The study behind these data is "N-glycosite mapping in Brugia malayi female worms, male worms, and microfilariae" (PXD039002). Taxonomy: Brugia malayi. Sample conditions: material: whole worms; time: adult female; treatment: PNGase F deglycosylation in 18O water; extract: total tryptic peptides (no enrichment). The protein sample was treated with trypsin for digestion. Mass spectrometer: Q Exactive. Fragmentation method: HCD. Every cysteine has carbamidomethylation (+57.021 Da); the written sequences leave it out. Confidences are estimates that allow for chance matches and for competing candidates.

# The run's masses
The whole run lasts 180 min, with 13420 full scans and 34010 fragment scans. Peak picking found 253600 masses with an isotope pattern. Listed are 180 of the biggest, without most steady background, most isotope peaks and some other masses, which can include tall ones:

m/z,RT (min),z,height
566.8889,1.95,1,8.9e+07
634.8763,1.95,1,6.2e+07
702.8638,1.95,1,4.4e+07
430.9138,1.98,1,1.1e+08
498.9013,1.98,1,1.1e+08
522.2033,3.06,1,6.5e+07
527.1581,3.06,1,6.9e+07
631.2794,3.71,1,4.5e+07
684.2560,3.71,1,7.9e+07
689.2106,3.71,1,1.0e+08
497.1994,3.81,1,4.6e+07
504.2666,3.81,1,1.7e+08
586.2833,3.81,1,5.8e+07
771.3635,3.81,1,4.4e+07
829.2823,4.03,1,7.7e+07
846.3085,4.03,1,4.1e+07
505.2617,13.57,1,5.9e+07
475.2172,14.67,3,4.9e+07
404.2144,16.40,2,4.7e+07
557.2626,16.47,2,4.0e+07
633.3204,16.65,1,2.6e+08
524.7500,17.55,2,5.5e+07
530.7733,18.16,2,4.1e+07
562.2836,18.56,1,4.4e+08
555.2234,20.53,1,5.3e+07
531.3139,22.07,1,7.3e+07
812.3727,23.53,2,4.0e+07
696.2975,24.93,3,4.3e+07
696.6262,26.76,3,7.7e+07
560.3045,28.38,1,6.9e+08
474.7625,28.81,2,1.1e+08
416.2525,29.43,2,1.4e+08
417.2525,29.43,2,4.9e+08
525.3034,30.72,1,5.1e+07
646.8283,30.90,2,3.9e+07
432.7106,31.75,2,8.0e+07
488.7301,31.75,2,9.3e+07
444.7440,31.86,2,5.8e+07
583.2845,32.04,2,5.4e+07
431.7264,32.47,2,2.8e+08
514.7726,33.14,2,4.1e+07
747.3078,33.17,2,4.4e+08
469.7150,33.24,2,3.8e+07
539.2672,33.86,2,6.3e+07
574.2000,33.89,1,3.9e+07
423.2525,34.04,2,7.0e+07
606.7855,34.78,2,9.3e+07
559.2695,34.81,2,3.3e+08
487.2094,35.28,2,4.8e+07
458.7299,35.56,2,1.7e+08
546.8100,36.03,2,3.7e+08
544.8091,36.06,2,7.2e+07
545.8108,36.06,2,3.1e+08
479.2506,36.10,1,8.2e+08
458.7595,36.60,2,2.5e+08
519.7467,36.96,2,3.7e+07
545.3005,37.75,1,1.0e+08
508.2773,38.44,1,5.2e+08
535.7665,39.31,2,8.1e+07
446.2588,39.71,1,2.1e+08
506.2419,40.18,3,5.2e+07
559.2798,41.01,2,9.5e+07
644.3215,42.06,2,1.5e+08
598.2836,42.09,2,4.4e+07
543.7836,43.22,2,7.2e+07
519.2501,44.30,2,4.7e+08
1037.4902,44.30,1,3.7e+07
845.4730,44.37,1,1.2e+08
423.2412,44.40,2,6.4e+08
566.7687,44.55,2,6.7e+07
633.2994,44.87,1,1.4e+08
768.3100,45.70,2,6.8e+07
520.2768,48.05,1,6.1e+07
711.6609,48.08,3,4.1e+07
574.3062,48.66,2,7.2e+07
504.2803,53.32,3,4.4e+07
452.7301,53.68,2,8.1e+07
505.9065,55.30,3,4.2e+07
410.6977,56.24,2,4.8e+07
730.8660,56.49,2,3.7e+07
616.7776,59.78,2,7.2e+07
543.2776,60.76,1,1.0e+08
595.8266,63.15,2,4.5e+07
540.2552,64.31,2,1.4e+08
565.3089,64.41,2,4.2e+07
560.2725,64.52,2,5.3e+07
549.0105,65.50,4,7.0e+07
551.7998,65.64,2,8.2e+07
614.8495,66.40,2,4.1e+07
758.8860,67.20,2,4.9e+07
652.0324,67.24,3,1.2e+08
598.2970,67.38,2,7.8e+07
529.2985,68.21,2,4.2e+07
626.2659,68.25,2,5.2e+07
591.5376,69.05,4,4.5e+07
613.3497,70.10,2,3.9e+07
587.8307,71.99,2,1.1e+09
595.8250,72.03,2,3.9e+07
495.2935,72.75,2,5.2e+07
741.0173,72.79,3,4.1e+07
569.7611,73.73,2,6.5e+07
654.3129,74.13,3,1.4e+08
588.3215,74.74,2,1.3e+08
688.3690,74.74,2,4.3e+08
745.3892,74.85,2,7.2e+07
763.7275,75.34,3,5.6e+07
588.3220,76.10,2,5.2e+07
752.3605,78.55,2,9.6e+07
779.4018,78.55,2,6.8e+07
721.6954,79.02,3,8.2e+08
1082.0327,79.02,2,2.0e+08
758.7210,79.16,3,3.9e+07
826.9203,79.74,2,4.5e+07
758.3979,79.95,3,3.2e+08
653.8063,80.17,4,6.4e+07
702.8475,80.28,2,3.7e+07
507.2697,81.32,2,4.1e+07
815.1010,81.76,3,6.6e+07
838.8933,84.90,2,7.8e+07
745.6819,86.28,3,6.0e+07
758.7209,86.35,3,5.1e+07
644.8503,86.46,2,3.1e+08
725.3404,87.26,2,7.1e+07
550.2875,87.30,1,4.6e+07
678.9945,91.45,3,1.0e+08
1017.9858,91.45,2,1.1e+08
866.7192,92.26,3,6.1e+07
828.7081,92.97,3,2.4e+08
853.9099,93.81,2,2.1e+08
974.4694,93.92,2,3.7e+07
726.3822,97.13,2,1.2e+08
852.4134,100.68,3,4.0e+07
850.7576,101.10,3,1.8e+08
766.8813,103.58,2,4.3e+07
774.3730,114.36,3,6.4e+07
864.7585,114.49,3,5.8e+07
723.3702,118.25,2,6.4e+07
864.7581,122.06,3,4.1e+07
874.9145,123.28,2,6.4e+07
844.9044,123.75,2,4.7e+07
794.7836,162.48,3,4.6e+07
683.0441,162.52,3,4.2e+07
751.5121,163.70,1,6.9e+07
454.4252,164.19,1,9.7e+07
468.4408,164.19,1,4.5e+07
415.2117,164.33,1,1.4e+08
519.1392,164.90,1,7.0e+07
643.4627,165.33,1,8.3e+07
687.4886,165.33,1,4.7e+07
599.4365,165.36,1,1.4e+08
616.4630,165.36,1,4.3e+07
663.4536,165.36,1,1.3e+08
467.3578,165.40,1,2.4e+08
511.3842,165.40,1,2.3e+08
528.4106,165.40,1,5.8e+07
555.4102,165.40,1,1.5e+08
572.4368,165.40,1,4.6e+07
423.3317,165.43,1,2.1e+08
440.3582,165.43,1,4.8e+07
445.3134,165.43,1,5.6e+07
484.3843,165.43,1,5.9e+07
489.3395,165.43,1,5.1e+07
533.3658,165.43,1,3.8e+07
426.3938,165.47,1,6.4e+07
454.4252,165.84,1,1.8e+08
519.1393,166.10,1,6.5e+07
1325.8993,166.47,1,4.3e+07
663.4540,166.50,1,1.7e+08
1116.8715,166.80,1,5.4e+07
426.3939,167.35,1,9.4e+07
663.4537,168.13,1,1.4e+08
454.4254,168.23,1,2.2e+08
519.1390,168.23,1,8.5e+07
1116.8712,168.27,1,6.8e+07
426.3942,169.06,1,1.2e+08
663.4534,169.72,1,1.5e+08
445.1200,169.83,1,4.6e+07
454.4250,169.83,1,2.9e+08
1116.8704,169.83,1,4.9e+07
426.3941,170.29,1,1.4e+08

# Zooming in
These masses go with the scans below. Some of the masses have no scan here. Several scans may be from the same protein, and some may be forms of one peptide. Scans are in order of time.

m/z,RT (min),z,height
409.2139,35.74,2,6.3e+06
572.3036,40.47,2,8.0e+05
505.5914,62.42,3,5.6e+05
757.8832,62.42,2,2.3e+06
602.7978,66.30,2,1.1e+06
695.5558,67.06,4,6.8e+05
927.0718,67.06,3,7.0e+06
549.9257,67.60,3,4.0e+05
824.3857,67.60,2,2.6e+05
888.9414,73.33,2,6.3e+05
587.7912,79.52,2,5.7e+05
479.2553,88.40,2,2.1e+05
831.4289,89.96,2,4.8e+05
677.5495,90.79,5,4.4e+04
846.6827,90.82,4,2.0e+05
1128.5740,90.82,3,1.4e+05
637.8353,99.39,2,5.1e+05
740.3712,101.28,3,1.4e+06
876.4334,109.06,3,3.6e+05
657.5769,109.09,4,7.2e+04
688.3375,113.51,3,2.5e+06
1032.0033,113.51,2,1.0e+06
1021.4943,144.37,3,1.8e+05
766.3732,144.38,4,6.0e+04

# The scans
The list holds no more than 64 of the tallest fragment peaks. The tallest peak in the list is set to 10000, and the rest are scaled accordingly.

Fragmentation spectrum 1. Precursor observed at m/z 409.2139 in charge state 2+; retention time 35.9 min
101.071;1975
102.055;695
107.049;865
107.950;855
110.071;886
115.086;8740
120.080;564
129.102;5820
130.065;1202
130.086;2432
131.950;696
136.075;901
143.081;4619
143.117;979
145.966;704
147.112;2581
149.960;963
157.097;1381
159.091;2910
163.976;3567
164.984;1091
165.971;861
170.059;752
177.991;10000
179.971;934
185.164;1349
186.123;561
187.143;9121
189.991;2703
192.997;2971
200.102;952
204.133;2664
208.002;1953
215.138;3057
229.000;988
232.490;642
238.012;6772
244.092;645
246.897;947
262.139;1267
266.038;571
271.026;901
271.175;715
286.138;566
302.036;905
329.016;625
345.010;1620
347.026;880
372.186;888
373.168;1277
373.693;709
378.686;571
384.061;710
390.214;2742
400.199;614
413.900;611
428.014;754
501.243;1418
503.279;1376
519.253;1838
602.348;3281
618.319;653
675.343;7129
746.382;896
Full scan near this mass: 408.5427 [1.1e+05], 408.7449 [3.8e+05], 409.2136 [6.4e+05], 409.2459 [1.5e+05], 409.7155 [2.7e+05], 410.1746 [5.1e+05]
Hits:
1. AAGVEWGK	secure
Source protein: Bm6643 (Bm6643, A0A0H5S5Z2)
Fragment assignments:
- y1 +K, 147.112
- y2 +G, 204.133
- y3 +W, 390.214
- y4 +E, 519.253
- y5 +V, 618.319
- y6 +G, 675.343
- y7 +A, 746.382
- y7^2, 373.693
- b2 +AA, 143.081
- b3 +G, 200.102
- y1-18, 129.102
- y1-17, 130.086
- y2-18, 186.123
- y4-18, 501.243
- a2, 115.086
- int(GVE), 286.138
- imm(E), 102.055
- imm(W), 159.091

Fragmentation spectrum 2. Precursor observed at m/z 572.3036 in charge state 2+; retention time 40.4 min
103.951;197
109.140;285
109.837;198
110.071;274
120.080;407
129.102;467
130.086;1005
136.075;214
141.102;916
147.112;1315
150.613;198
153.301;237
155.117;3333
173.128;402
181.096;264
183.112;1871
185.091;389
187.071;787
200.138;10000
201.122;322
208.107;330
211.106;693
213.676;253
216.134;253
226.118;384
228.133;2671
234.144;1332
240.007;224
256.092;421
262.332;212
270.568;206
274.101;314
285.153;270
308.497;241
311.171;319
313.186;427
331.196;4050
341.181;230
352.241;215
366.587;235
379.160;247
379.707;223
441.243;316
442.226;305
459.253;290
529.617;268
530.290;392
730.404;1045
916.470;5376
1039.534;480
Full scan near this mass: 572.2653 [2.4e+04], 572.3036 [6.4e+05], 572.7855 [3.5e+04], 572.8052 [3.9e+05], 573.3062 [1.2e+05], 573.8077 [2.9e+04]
Hits:
1. NIGESLAQPSK	secure
Source protein: Beta'-coat protein (Bma-copb-2, A0A0H5SR49)
Fragment assignments:
- y1 +K, 147.112
- y2 +S, 234.144
- y3 +P, 331.196
- y4 +Q, 459.253
- y5 +A, 530.290
- y7 +SL, 730.404
- y9 +GE, 916.470
- b2 +NI, 228.133
- b3 +G, 285.153
- y1-18, 129.102
- y1-17, 130.086
- y2-18, 216.134
- y3-18, 313.186
- y4-18, 441.243
- y4-17, 442.226
- b2-17, 211.106
- a2, 200.138
- int(SL-28), 173.128
- int(SL-18), 183.112
- int(PS), 185.091
- int(GE), 187.071
- int(SL), 201.122
- int(QP), 226.118
- int(GES-18), 256.092
- int(GES), 274.101

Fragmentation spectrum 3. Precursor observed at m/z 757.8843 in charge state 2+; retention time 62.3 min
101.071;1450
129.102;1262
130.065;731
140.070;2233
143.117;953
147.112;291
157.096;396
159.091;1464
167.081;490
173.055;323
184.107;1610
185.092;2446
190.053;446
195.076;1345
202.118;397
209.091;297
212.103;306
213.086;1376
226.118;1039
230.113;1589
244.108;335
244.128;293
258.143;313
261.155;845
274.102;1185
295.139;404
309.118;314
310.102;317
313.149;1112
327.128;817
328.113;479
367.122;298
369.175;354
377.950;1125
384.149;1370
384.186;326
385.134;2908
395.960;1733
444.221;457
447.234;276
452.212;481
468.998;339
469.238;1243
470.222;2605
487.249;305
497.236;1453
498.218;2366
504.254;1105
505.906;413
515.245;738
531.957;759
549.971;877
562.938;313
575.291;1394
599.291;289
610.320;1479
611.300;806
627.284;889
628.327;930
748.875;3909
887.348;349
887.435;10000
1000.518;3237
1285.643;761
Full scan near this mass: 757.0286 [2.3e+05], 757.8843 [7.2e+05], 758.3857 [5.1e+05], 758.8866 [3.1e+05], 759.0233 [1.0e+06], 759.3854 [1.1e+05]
Hits:
1. QTDGIIPSQAGWNK	secure
Source protein: BMA-UNC-87, isoform b (Bma-unc-87, A0A5S6PJF5)
Fragment assignments:
- y1 +K, 147.112
- y2 +N, 261.155
- y3 +W, 447.234
- y4 +G, 504.254
- y5 +A, 575.291
- y8 +PSQ, 887.435
- y8^2, 444.221
- y9 +I, 1000.518
- y12 +DGI, 1285.643
- b2 +QT, 230.113
- b5 +DGI, 515.245
- b6 +I, 628.327
- y1-18, 129.102
- y2-17, 244.128
- b2-18, 212.103
- b2-17, 213.086
- b3-18, 327.128
- b3-17, 328.113
- b4-18, 384.149
- b4-17, 385.134
- b5-18, 497.236
- b5-17, 498.218
- b6-18, 610.320
- b6-17, 611.300
- a1, 101.071
- a2, 202.118
- a5, 487.249
- p-18^2, 748.875
- int(PS-28), 157.096
- int(PS-18), 167.081
- int(DG), 173.055
- int(PS), 185.092
- int(GW), 244.108
- int(TDG), 274.102
- int(PSQ-18), 295.139
- int(PSQ), 313.149
- int(PSQA), 384.186
- int(PSQAGW), 627.284
- imm(W), 159.091

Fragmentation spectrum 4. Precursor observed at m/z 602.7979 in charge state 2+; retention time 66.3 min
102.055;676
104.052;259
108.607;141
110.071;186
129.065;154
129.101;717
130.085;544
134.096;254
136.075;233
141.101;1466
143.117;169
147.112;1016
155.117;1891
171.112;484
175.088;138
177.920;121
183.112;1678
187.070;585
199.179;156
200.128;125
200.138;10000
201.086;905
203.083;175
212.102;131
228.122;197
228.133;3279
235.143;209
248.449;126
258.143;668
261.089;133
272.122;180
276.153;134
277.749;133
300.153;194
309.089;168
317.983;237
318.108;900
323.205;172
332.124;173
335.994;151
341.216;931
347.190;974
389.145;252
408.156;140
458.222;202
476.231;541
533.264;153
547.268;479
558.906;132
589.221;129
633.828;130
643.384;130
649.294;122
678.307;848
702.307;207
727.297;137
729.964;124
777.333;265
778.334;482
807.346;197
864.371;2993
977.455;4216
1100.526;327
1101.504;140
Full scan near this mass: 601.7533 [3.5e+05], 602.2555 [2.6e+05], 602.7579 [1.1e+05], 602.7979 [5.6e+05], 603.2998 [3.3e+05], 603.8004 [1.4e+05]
Hits:
1. NILGEMAEAEK	secure
Source protein: Beta'-coat protein (Bma-copb-2, A0A0H5SR49)
Fragment assignments:
- y1 +K, 147.112
- y2 +E, 276.153
- y3 +A, 347.190
- y4 +E, 476.231
- y5 +A, 547.268
- y6 +M, 678.307
- y7 +E, 807.346
- y8 +G, 864.371
- y9 +L, 977.455
- b2 +NI, 228.133
- b3 +L, 341.216
- y1-18, 129.101
- y1-17, 130.085
- y2-18, 258.143
- y4-18, 458.222
- b3-18, 323.205
- a2, 200.138
- int(LG-28), 143.117
- int(LG), 171.112
- int(MA-28), 175.088
- int(GE), 187.070
- int(AE), 201.086
- int(MA), 203.083
- int(EM), 261.089
- int(AEA), 272.122
- int(LGE), 300.153
- int(GEM), 318.108
- int(EMA), 332.124
- int(GEMA), 389.145
- imm(E), 102.055
- imm(M), 104.052

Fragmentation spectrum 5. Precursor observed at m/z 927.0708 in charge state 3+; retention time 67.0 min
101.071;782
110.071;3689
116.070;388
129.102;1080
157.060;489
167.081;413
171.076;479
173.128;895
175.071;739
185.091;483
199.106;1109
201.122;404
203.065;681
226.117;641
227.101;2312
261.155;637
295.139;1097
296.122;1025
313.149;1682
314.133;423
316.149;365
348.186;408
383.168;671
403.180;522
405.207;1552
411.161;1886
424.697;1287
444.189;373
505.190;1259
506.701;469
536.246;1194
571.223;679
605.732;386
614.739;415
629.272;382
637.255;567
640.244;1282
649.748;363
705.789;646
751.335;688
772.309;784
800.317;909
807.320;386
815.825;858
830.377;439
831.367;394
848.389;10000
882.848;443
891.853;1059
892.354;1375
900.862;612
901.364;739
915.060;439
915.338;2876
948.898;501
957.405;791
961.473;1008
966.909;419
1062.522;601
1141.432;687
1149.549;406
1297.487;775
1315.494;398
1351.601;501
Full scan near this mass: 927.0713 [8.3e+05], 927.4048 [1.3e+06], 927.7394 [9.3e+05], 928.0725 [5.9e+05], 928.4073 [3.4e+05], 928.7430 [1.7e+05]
Hits:
1. DSAHPEYDPESSIDSSTIPSQMGSNK	secure
Source protein: BMA-UNC-87, isoform b (Bma-unc-87, A0A5S6PJF5)
Fragment assignments:
- y2 +NK, 261.155
- y3 +S, 348.186
- y4 +G, 405.207
- y5 +M, 536.246
- y7 +SQ, 751.335
- y8 +P, 848.389
- y8^2, 424.697
- y9 +I, 961.473
- y10 +T, 1062.522
- y11 +S, 1149.549
- y13 +DS, 1351.601
- b2 +DS, 203.065
- b4 +AH, 411.161
- b6 +PE, 637.255
- b7 +Y, 800.317
- b8 +D, 915.338
- b9^2 +P, 506.701
- b10 +E, 1141.432
- b10^2, 571.223
- b11^2 +S, 614.739
- b12 +S, 1315.494
- b14^2 +ID, 772.309
- b15^2 +S, 815.825
- y1-18, 129.102
- y8-18, 830.377
- y8-17, 831.367
- b11-18^2, 605.732
- b12-18, 1297.487
- b13-18^2, 705.789
- b17-18^2, 900.862
- b18-18^2, 957.405
- a2, 175.071
- a4, 383.168
- int(PS-18), 167.081
- int(SI-28), 173.128
- int(PS), 185.091
- int(PE-28), 199.106
- int(SI), 201.122
- int(PE), 227.101
- int(PSQ-18), 295.139
- int(PES-18), 296.122
- int(PSQ), 313.149
- int(PES), 314.133
- int(SID), 316.149
- int(SSID), 403.180
- int(PSQM), 444.189
- int(PEYD), 505.190
- int(PESSID), 629.272
- imm(Q), 101.071
- imm(H), 110.071
- b17-18^2 iso1, 901.364

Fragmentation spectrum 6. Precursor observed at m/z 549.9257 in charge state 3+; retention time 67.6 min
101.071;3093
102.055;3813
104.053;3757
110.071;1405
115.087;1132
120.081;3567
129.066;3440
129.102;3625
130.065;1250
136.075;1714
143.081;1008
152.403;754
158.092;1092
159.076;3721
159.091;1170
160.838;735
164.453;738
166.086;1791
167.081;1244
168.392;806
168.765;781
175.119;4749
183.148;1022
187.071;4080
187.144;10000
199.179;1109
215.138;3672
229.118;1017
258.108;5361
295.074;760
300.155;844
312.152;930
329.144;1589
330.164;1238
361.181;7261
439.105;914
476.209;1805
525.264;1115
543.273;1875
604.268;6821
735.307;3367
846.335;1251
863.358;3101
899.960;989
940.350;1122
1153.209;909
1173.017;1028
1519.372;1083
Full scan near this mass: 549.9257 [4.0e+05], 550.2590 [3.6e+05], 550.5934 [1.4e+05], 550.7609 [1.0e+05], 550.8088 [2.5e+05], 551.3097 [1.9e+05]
Hits:
1. TLDAAALEQMQDGER	secure
Source protein: Beta'-coat protein (Bma-copb-2, A0A0H5SR49)
Fragment assignments:
- y1 +R, 175.119
- y3 +GE, 361.181
- y4 +D, 476.209
- y5 +Q, 604.268
- y6 +M, 735.307
- y7 +Q, 863.358
- b2 +TL, 215.138
- b3 +D, 330.164
- b6 +AAA, 543.273
- y1-17, 158.092
- y7-17, 846.335
- b3-18, 312.152
- b6-18, 525.264
- a2, 187.144
- int(AA-28), 115.087
- int(AA), 143.081
- int(DA-28), 159.076
- int(DA), 187.071
- int(LD), 229.118
- int(EQ), 258.108
- int(LDA), 300.155
- int(DAAA), 329.144
- imm(Q), 101.071
- imm(E), 102.055
- imm(M), 104.053

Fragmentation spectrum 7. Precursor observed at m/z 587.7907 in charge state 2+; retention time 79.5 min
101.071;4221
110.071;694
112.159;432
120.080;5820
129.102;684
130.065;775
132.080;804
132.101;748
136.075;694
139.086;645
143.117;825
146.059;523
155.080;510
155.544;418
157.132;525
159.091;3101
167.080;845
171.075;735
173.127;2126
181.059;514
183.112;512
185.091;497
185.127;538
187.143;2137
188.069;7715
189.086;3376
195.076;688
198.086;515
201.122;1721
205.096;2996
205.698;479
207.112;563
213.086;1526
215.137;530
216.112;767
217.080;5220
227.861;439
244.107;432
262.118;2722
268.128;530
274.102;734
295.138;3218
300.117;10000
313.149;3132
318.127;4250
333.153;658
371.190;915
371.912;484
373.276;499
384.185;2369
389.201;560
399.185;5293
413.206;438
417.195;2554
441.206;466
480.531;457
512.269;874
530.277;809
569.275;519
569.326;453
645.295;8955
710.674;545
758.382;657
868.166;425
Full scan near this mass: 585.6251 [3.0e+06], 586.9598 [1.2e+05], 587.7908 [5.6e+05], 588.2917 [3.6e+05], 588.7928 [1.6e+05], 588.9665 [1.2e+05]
Hits:
1. SETVIPSQAGW	secure
Source protein: BMA-UNC-87, isoform b (Bma-unc-87, A0A5S6PJF5)
Fragment assignments:
- y1 +W, 205.096
- y2 +G, 262.118
- y3 +A, 333.153
- y6 +PSQ, 645.295
- y7 +I, 758.382
- b2 +SE, 217.080
- b3 +T, 318.127
- b4 +V, 417.195
- b5 +I, 530.277
- y2-18, 244.107
- b3-18, 300.117
- b4-18, 399.185
- b5-18, 512.269
- a2, 189.086
- a4, 389.201
- int(PS-18), 167.080
- int(TV-28), 173.127
- int(TV-18), 183.112
- int(PS), 185.091
- int(TV), 201.122
- int(PSQ-18), 295.138
- int(PSQ), 313.149
- int(PSQA), 384.185
- int(PSQAG), 441.206
- imm(Q), 101.071
- imm(W), 159.091

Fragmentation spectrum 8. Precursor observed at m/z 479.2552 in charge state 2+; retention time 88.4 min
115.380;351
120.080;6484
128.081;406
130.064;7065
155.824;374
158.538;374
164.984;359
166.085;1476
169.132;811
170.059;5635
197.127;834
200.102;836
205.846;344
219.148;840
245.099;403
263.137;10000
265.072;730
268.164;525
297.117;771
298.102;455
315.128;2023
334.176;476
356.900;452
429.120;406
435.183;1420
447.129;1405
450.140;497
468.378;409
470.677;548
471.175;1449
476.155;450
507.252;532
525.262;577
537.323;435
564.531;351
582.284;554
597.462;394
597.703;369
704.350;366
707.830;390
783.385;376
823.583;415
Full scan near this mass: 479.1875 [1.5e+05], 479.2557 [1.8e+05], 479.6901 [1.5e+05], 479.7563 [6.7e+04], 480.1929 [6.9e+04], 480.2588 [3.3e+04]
Hits:
1. QADIPVAPF	secure
Source protein: Succinate--CoA ligase [ADP-forming] subunit beta, mitochondrial (bma-suca-1, A0A0K0JDI4)
Fragment assignments:
- y1 +F, 166.085
- y2 +P, 263.137
- y3 +A, 334.176
- b2 +QA, 200.102
- b3 +D, 315.128
- b5 +IP, 525.262
- b3-18, 297.117
- b3-17, 298.102
- b5-18, 507.252
- int(PV-28), 169.132
- int(PV), 197.127
- int(PVA), 268.164
- imm(F), 120.080

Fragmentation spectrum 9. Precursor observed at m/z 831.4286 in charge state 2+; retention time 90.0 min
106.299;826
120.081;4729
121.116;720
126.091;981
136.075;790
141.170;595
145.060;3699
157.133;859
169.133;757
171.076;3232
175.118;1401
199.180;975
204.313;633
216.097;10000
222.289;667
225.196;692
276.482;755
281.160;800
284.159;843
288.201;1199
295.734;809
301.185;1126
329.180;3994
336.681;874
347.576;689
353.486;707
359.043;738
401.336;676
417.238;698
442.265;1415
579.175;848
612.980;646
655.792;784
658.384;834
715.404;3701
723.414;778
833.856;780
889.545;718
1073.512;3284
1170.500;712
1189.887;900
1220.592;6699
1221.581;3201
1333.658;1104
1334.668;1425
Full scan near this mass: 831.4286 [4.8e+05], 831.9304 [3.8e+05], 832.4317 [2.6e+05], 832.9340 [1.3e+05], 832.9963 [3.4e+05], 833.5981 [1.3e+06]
Hits:
1. SGALIFNEDGGAELLR	secure
Source protein: Beta'-coat protein (Bma-copb-2, A0A0H5SR49)
Fragment assignments:
- y1 +R, 175.118
- y2 +L, 288.201
- y6, 658.384
- y7 +G, 715.404
- y10 +NED, 1073.512
- y11 +F, 1220.592
- y12 +I, 1333.658
- b2 +SG, 145.060
- b3 +A, 216.097
- b4 +L, 329.180
- b5 +I, 442.265
- a4, 301.185
- imm(F), 120.081
- y12 iso1, 1334.668

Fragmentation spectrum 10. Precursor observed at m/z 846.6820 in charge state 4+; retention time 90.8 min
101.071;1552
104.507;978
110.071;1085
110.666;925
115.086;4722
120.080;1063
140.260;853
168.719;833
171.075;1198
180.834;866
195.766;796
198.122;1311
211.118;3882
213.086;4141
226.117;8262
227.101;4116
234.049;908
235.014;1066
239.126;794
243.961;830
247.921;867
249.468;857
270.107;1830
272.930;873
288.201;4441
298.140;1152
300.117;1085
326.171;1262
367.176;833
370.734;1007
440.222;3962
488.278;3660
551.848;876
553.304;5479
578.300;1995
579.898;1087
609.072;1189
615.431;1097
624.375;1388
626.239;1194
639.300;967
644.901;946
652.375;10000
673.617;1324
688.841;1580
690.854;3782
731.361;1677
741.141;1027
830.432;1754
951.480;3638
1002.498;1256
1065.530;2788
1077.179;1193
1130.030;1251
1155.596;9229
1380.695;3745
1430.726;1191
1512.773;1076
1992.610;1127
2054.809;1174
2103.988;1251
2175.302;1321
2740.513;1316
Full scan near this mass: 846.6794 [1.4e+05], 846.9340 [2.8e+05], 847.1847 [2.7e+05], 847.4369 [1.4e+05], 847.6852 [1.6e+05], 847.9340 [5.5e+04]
Hits:
1. ARPDIVPSDGGPDVVESALQPQPEVVQDAEIR	probable
Source protein: Beta'-coat protein (Bma-copb-2, A0A0H5SR49)
Fragment assignments:
- y2 +IR, 288.201
- y4 +AE, 488.278
- y6 +QD, 731.361
- y7 +V, 830.432
- y10 +PEV, 1155.596
- y10^2, 578.300
- y12 +PQ, 1380.695
- y12^2, 690.854
- b4, 440.222
- b5 +I, 553.304
- b6 +V, 652.375
- b9 +PSD, 951.480
- b11 +GG, 1065.530
- b13^2 +PD, 639.300
- b14^2 +V, 688.841
- b20^2, 1002.498
- b2-17, 211.118
- a6, 624.375
- int(QP-28), 198.122
- int(PD), 213.086
- int(QP), 226.117
- int(PE), 227.101
- int(GPD), 270.107
- int(PSD), 300.117
- int(PDI), 326.171
- imm(Q), 101.071

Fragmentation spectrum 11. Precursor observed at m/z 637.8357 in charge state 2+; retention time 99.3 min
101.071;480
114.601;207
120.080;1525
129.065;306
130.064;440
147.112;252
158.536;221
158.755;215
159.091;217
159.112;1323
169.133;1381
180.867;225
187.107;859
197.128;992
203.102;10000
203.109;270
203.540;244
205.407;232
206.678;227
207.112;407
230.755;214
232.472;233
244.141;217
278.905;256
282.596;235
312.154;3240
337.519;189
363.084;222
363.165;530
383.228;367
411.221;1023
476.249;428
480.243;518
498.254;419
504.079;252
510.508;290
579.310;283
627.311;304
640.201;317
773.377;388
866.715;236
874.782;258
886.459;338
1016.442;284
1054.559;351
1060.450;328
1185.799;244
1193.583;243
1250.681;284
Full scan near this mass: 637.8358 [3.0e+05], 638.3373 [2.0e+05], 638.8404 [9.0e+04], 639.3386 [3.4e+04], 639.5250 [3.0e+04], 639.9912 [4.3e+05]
Hits:
1. SVPVDVSFQLPS	uncertain
Source protein: Succinate--CoA ligase [ADP-forming] subunit beta, mitochondrial (bma-suca-1, A0A0K0JDI4), if the peptide is right
Fragment assignments:
- y2 +PS, 203.102
- b2 +SV, 187.107
- b4 +PV, 383.228
- b5 +D, 498.254
- b5-18, 480.243
- b6-18, 579.310
- b10-18, 1054.559
- a2, 159.112
- int(VP-28), 169.133
- int(VP), 197.128
- int(PVD), 312.154
- int(SFQ), 363.165
- int(VPVD), 411.221
- int(SFQL), 476.249
- imm(Q), 101.071
- imm(F), 120.080

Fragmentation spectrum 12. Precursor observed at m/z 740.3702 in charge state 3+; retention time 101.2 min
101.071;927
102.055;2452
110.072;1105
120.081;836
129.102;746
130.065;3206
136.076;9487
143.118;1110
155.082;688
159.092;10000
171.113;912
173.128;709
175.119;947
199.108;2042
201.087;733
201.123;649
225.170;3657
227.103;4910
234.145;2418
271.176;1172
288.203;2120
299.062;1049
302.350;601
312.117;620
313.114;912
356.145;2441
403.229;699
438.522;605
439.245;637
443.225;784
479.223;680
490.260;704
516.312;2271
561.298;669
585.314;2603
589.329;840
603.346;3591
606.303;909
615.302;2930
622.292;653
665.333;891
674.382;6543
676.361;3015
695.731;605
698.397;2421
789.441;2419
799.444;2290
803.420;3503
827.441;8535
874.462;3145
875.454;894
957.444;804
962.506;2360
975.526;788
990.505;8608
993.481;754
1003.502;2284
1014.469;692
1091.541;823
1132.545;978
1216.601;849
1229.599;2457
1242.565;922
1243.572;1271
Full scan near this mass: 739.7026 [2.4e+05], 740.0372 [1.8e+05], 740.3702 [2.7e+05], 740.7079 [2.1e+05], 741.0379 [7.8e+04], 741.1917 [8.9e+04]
Hits:
1. RIWELEYPEEAEASLDRL	secure
Source protein: BMA-UNC-87, isoform b (Bma-unc-87, A0A5S6PJF5)
Fragment assignments:
- y2 +RL, 288.203
- y3 +D, 403.229
- y4 +L, 516.312
- y5 +S, 603.346
- y6 +A, 674.382
- y7 +E, 803.420
- y8 +A, 874.462
- y9 +E, 1003.502
- y10 +E, 1132.545
- y11 +P, 1229.599
- y11^2, 615.302
- b4, 585.314
- b5 +L, 698.397
- b6 +E, 827.441
- b7 +Y, 990.505
- b9 +PE, 1216.601
- y2-17, 271.176
- y11-18^2, 606.303
- b3-17, 439.245
- b16-18^2, 957.444
- a6, 799.444
- a7, 962.506
- int(SL-28), 173.128
- int(PE-28), 199.108
- int(EA), 201.087
- int(SL), 201.123
- int(PE), 227.103
- int(PEE), 356.145
- imm(E), 102.055
- imm(Y), 136.076
- imm(W), 159.092

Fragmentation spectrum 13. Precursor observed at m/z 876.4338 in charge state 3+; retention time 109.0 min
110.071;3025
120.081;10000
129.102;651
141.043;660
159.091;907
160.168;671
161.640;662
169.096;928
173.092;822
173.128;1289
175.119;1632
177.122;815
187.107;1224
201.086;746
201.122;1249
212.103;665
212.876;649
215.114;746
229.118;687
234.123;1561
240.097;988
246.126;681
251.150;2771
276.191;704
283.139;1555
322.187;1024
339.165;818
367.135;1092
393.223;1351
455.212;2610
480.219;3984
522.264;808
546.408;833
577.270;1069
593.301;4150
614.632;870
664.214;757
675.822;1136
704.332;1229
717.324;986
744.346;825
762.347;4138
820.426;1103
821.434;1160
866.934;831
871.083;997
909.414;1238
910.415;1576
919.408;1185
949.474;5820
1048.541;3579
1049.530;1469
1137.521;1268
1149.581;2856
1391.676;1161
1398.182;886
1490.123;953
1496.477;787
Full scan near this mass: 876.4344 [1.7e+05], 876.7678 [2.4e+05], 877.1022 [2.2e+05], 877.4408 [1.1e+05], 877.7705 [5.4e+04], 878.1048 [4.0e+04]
Hits:
1. LHGGDPANFLDVGGGATVEQVAEAFR	secure
Source protein: Succinate--CoA ligase [ADP-forming] subunit beta, mitochondrial (bma-suca-1, A0A0K0JDI4)
Fragment assignments:
- y1 +R, 175.119
- y2 +F, 322.187
- y3 +A, 393.223
- y4 +E, 522.264
- y5 +A, 593.301
- y7 +QV, 820.426
- y8 +E, 949.474
- y9 +V, 1048.541
- y10 +T, 1149.581
- y14, 1391.676
- b2 +LH, 251.150
- b5 +GGD, 480.219
- b6 +P, 577.270
- b8 +AN, 762.347
- b9 +F, 909.414
- b9^2, 455.212
- b11 +LD, 1137.521
- b14^2 +VGG, 675.822
- b15^2 +G, 704.332
- b8-18, 744.346
- int(PA), 169.096
- int(AT), 173.092
- int(TV-28), 173.128
- int(AE), 201.086
- int(TV), 201.122
- int(LD), 229.118
- int(PAN), 283.139
- int(HGGD), 367.135
- imm(H), 110.071
- imm(F), 120.081
- y7 iso1, 821.434

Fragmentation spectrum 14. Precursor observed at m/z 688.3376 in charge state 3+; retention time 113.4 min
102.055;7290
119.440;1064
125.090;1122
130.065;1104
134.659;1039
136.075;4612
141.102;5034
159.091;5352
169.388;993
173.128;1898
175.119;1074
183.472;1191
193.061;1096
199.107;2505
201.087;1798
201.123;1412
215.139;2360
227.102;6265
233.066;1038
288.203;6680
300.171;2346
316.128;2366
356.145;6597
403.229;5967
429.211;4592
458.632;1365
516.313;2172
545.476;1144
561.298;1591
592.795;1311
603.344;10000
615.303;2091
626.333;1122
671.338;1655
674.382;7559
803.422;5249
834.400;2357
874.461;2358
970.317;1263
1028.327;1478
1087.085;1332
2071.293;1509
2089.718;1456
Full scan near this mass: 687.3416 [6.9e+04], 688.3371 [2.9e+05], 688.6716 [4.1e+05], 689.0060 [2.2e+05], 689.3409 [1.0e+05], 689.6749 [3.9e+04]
Compared with scan 12, this peptide measures about 156.10 Da lighter. Shared peaks include scan 12's y2, y3, y4, y5, y6, y7, y8 and y11^2. Moved by the same mass: scan 12's b4 to 429.211 (b3 here), b6 to 671.338 (b5 here), b7 to 834.400 (b6 here).
Hits:
1. IWELEYPEEAEASLDRL	secure
Source protein: BMA-UNC-87, isoform b (Bma-unc-87, A0A5S6PJF5)
Fragment assignments:
- y2 +RL, 288.203
- y3 +D, 403.229
- y4 +L, 516.313
- y5 +S, 603.344
- y6 +A, 674.382
- y7 +E, 803.422
- y8 +A, 874.461
- y11^2 +PEE, 615.303
- b2 +IW, 300.171
- b3 +E, 429.211
- b5 +LE, 671.338
- b6 +Y, 834.400
- int(SL-28), 173.128
- int(PE-28), 199.107
- int(EA), 201.087
- int(SL), 201.123
- int(PE), 227.102
- int(WE), 316.128
- int(PEE), 356.145
- imm(E), 102.055
- imm(Y), 136.075
- imm(W), 159.091

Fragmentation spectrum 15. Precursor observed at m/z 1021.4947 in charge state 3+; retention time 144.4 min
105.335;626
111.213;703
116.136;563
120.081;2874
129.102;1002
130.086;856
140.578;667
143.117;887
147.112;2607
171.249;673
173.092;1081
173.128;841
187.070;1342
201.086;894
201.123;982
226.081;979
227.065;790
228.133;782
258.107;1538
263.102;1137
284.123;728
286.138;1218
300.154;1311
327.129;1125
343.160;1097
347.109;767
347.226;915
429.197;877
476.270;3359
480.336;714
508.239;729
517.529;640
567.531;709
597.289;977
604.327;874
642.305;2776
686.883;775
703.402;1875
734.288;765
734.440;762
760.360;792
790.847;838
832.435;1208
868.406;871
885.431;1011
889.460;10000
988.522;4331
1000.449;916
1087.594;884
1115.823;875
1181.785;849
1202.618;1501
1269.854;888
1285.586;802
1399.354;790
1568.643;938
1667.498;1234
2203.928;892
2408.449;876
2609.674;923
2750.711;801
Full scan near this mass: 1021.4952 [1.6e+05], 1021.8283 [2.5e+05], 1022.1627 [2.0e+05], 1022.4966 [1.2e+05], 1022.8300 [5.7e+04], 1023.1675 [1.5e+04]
Hits:
1. EAVENVTAADIDGIEDAFDVVGEVQESIK	secure
Source protein: Beta'-coat protein (Bma-copb-2, A0A0H5SR49)
Fragment assignments:
- y1 +K, 147.112
- y3 +SI, 347.226
- y4 +E, 476.270
- y5 +Q, 604.327
- y6 +V, 703.402
- y7 +E, 832.435
- y8 +G, 889.460
- y9 +V, 988.522
- y10 +V, 1087.594
- y11 +D, 1202.618
- b2 +EA, 201.086
- b3 +V, 300.154
- b4 +E, 429.197
- b6 +NV, 642.305
- b9 +TAA, 885.431
- b10 +D, 1000.449
- b13 +IDG, 1285.586
- y1-18, 129.102
- y1-17, 130.086
- b9-17, 868.406
- a2, 173.092
- int(VT-28), 173.128
- int(AD), 187.070
- int(VT), 201.123
- int(VQ), 228.133
- int(QE), 258.107
- int(FD), 263.102
- int(IDG), 286.138
- int(VEN), 343.160
- imm(F), 120.081

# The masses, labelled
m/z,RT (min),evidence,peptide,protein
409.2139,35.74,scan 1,AAGVEWGK,Bm6643 (A0A0H5S5Z2)
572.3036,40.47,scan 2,NIGESLAQPSK,Bma-copb-2
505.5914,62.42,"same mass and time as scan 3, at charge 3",QTDGIIPSQAGWNK,Bma-unc-87
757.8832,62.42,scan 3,QTDGIIPSQAGWNK,Bma-unc-87
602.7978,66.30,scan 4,NILGEMAEAEK,Bma-copb-2
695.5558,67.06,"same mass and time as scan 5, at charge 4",DSAHPEYDPESSIDSSTIPSQMGSNK,Bma-unc-87
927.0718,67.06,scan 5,DSAHPEYDPESSIDSSTIPSQMGSNK,Bma-unc-87
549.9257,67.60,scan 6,TLDAAALEQMQDGER,Bma-copb-2
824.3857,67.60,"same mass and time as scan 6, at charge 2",TLDAAALEQMQDGER,Bma-copb-2
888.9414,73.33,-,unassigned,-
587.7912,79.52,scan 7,SETVIPSQAGW,Bma-unc-87
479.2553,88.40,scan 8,QADIPVAPF,bma-suca-1
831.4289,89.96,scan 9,SGALIFNEDGGAELLR,Bma-copb-2
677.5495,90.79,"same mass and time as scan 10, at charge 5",ARPDIVPSDGGPDVVESALQPQPEVVQDAEIR,Bma-copb-2
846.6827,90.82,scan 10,ARPDIVPSDGGPDVVESALQPQPEVVQDAEIR,Bma-copb-2
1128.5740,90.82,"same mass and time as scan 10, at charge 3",ARPDIVPSDGGPDVVESALQPQPEVVQDAEIR,Bma-copb-2
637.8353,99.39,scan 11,SVPVDVSFQLPS (uncertain),"bma-suca-1, if the peptide is right"
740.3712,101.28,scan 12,RIWELEYPEEAEASLDRL,Bma-unc-87
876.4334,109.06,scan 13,LHGGDPANFLDVGGGATVEQVAEAFR,bma-suca-1
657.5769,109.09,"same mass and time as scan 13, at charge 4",LHGGDPANFLDVGGGATVEQVAEAFR,bma-suca-1
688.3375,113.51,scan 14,IWELEYPEEAEASLDRL,Bma-unc-87
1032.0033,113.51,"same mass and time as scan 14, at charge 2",IWELEYPEEAEASLDRL,Bma-unc-87
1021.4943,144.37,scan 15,EAVENVTAADIDGIEDAFDVVGEVQESIK,Bma-copb-2
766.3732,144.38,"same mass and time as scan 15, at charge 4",EAVENVTAADIDGIEDAFDVVGEVQESIK,Bma-copb-2

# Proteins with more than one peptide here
- Scans 2, 4, 6, 9, 10 and 15: 6 peptides of Beta'-coat protein (Bma-copb-2, A0A0H5SR49). These scans cover residues 329-343, 496-524, 786-796, 835-861 and 993-1024 of its 1058 residues.
- Scans 3, 5, 7, 12 and 14: 5 peptides of BMA-UNC-87, isoform b (Bma-unc-87, A0A5S6PJF5). These scans cover residues 43-56, 225-250, 324-334 and 359-376 of its 376 residues.
- Scans 8 and 13: 2 peptides of Succinate--CoA ligase [ADP-forming] subunit beta, mitochondrial (bma-suca-1, A0A0K0JDI4). These scans cover residues 36-44 and 307-332 of its 434 residues. Scan 11 may belong here too.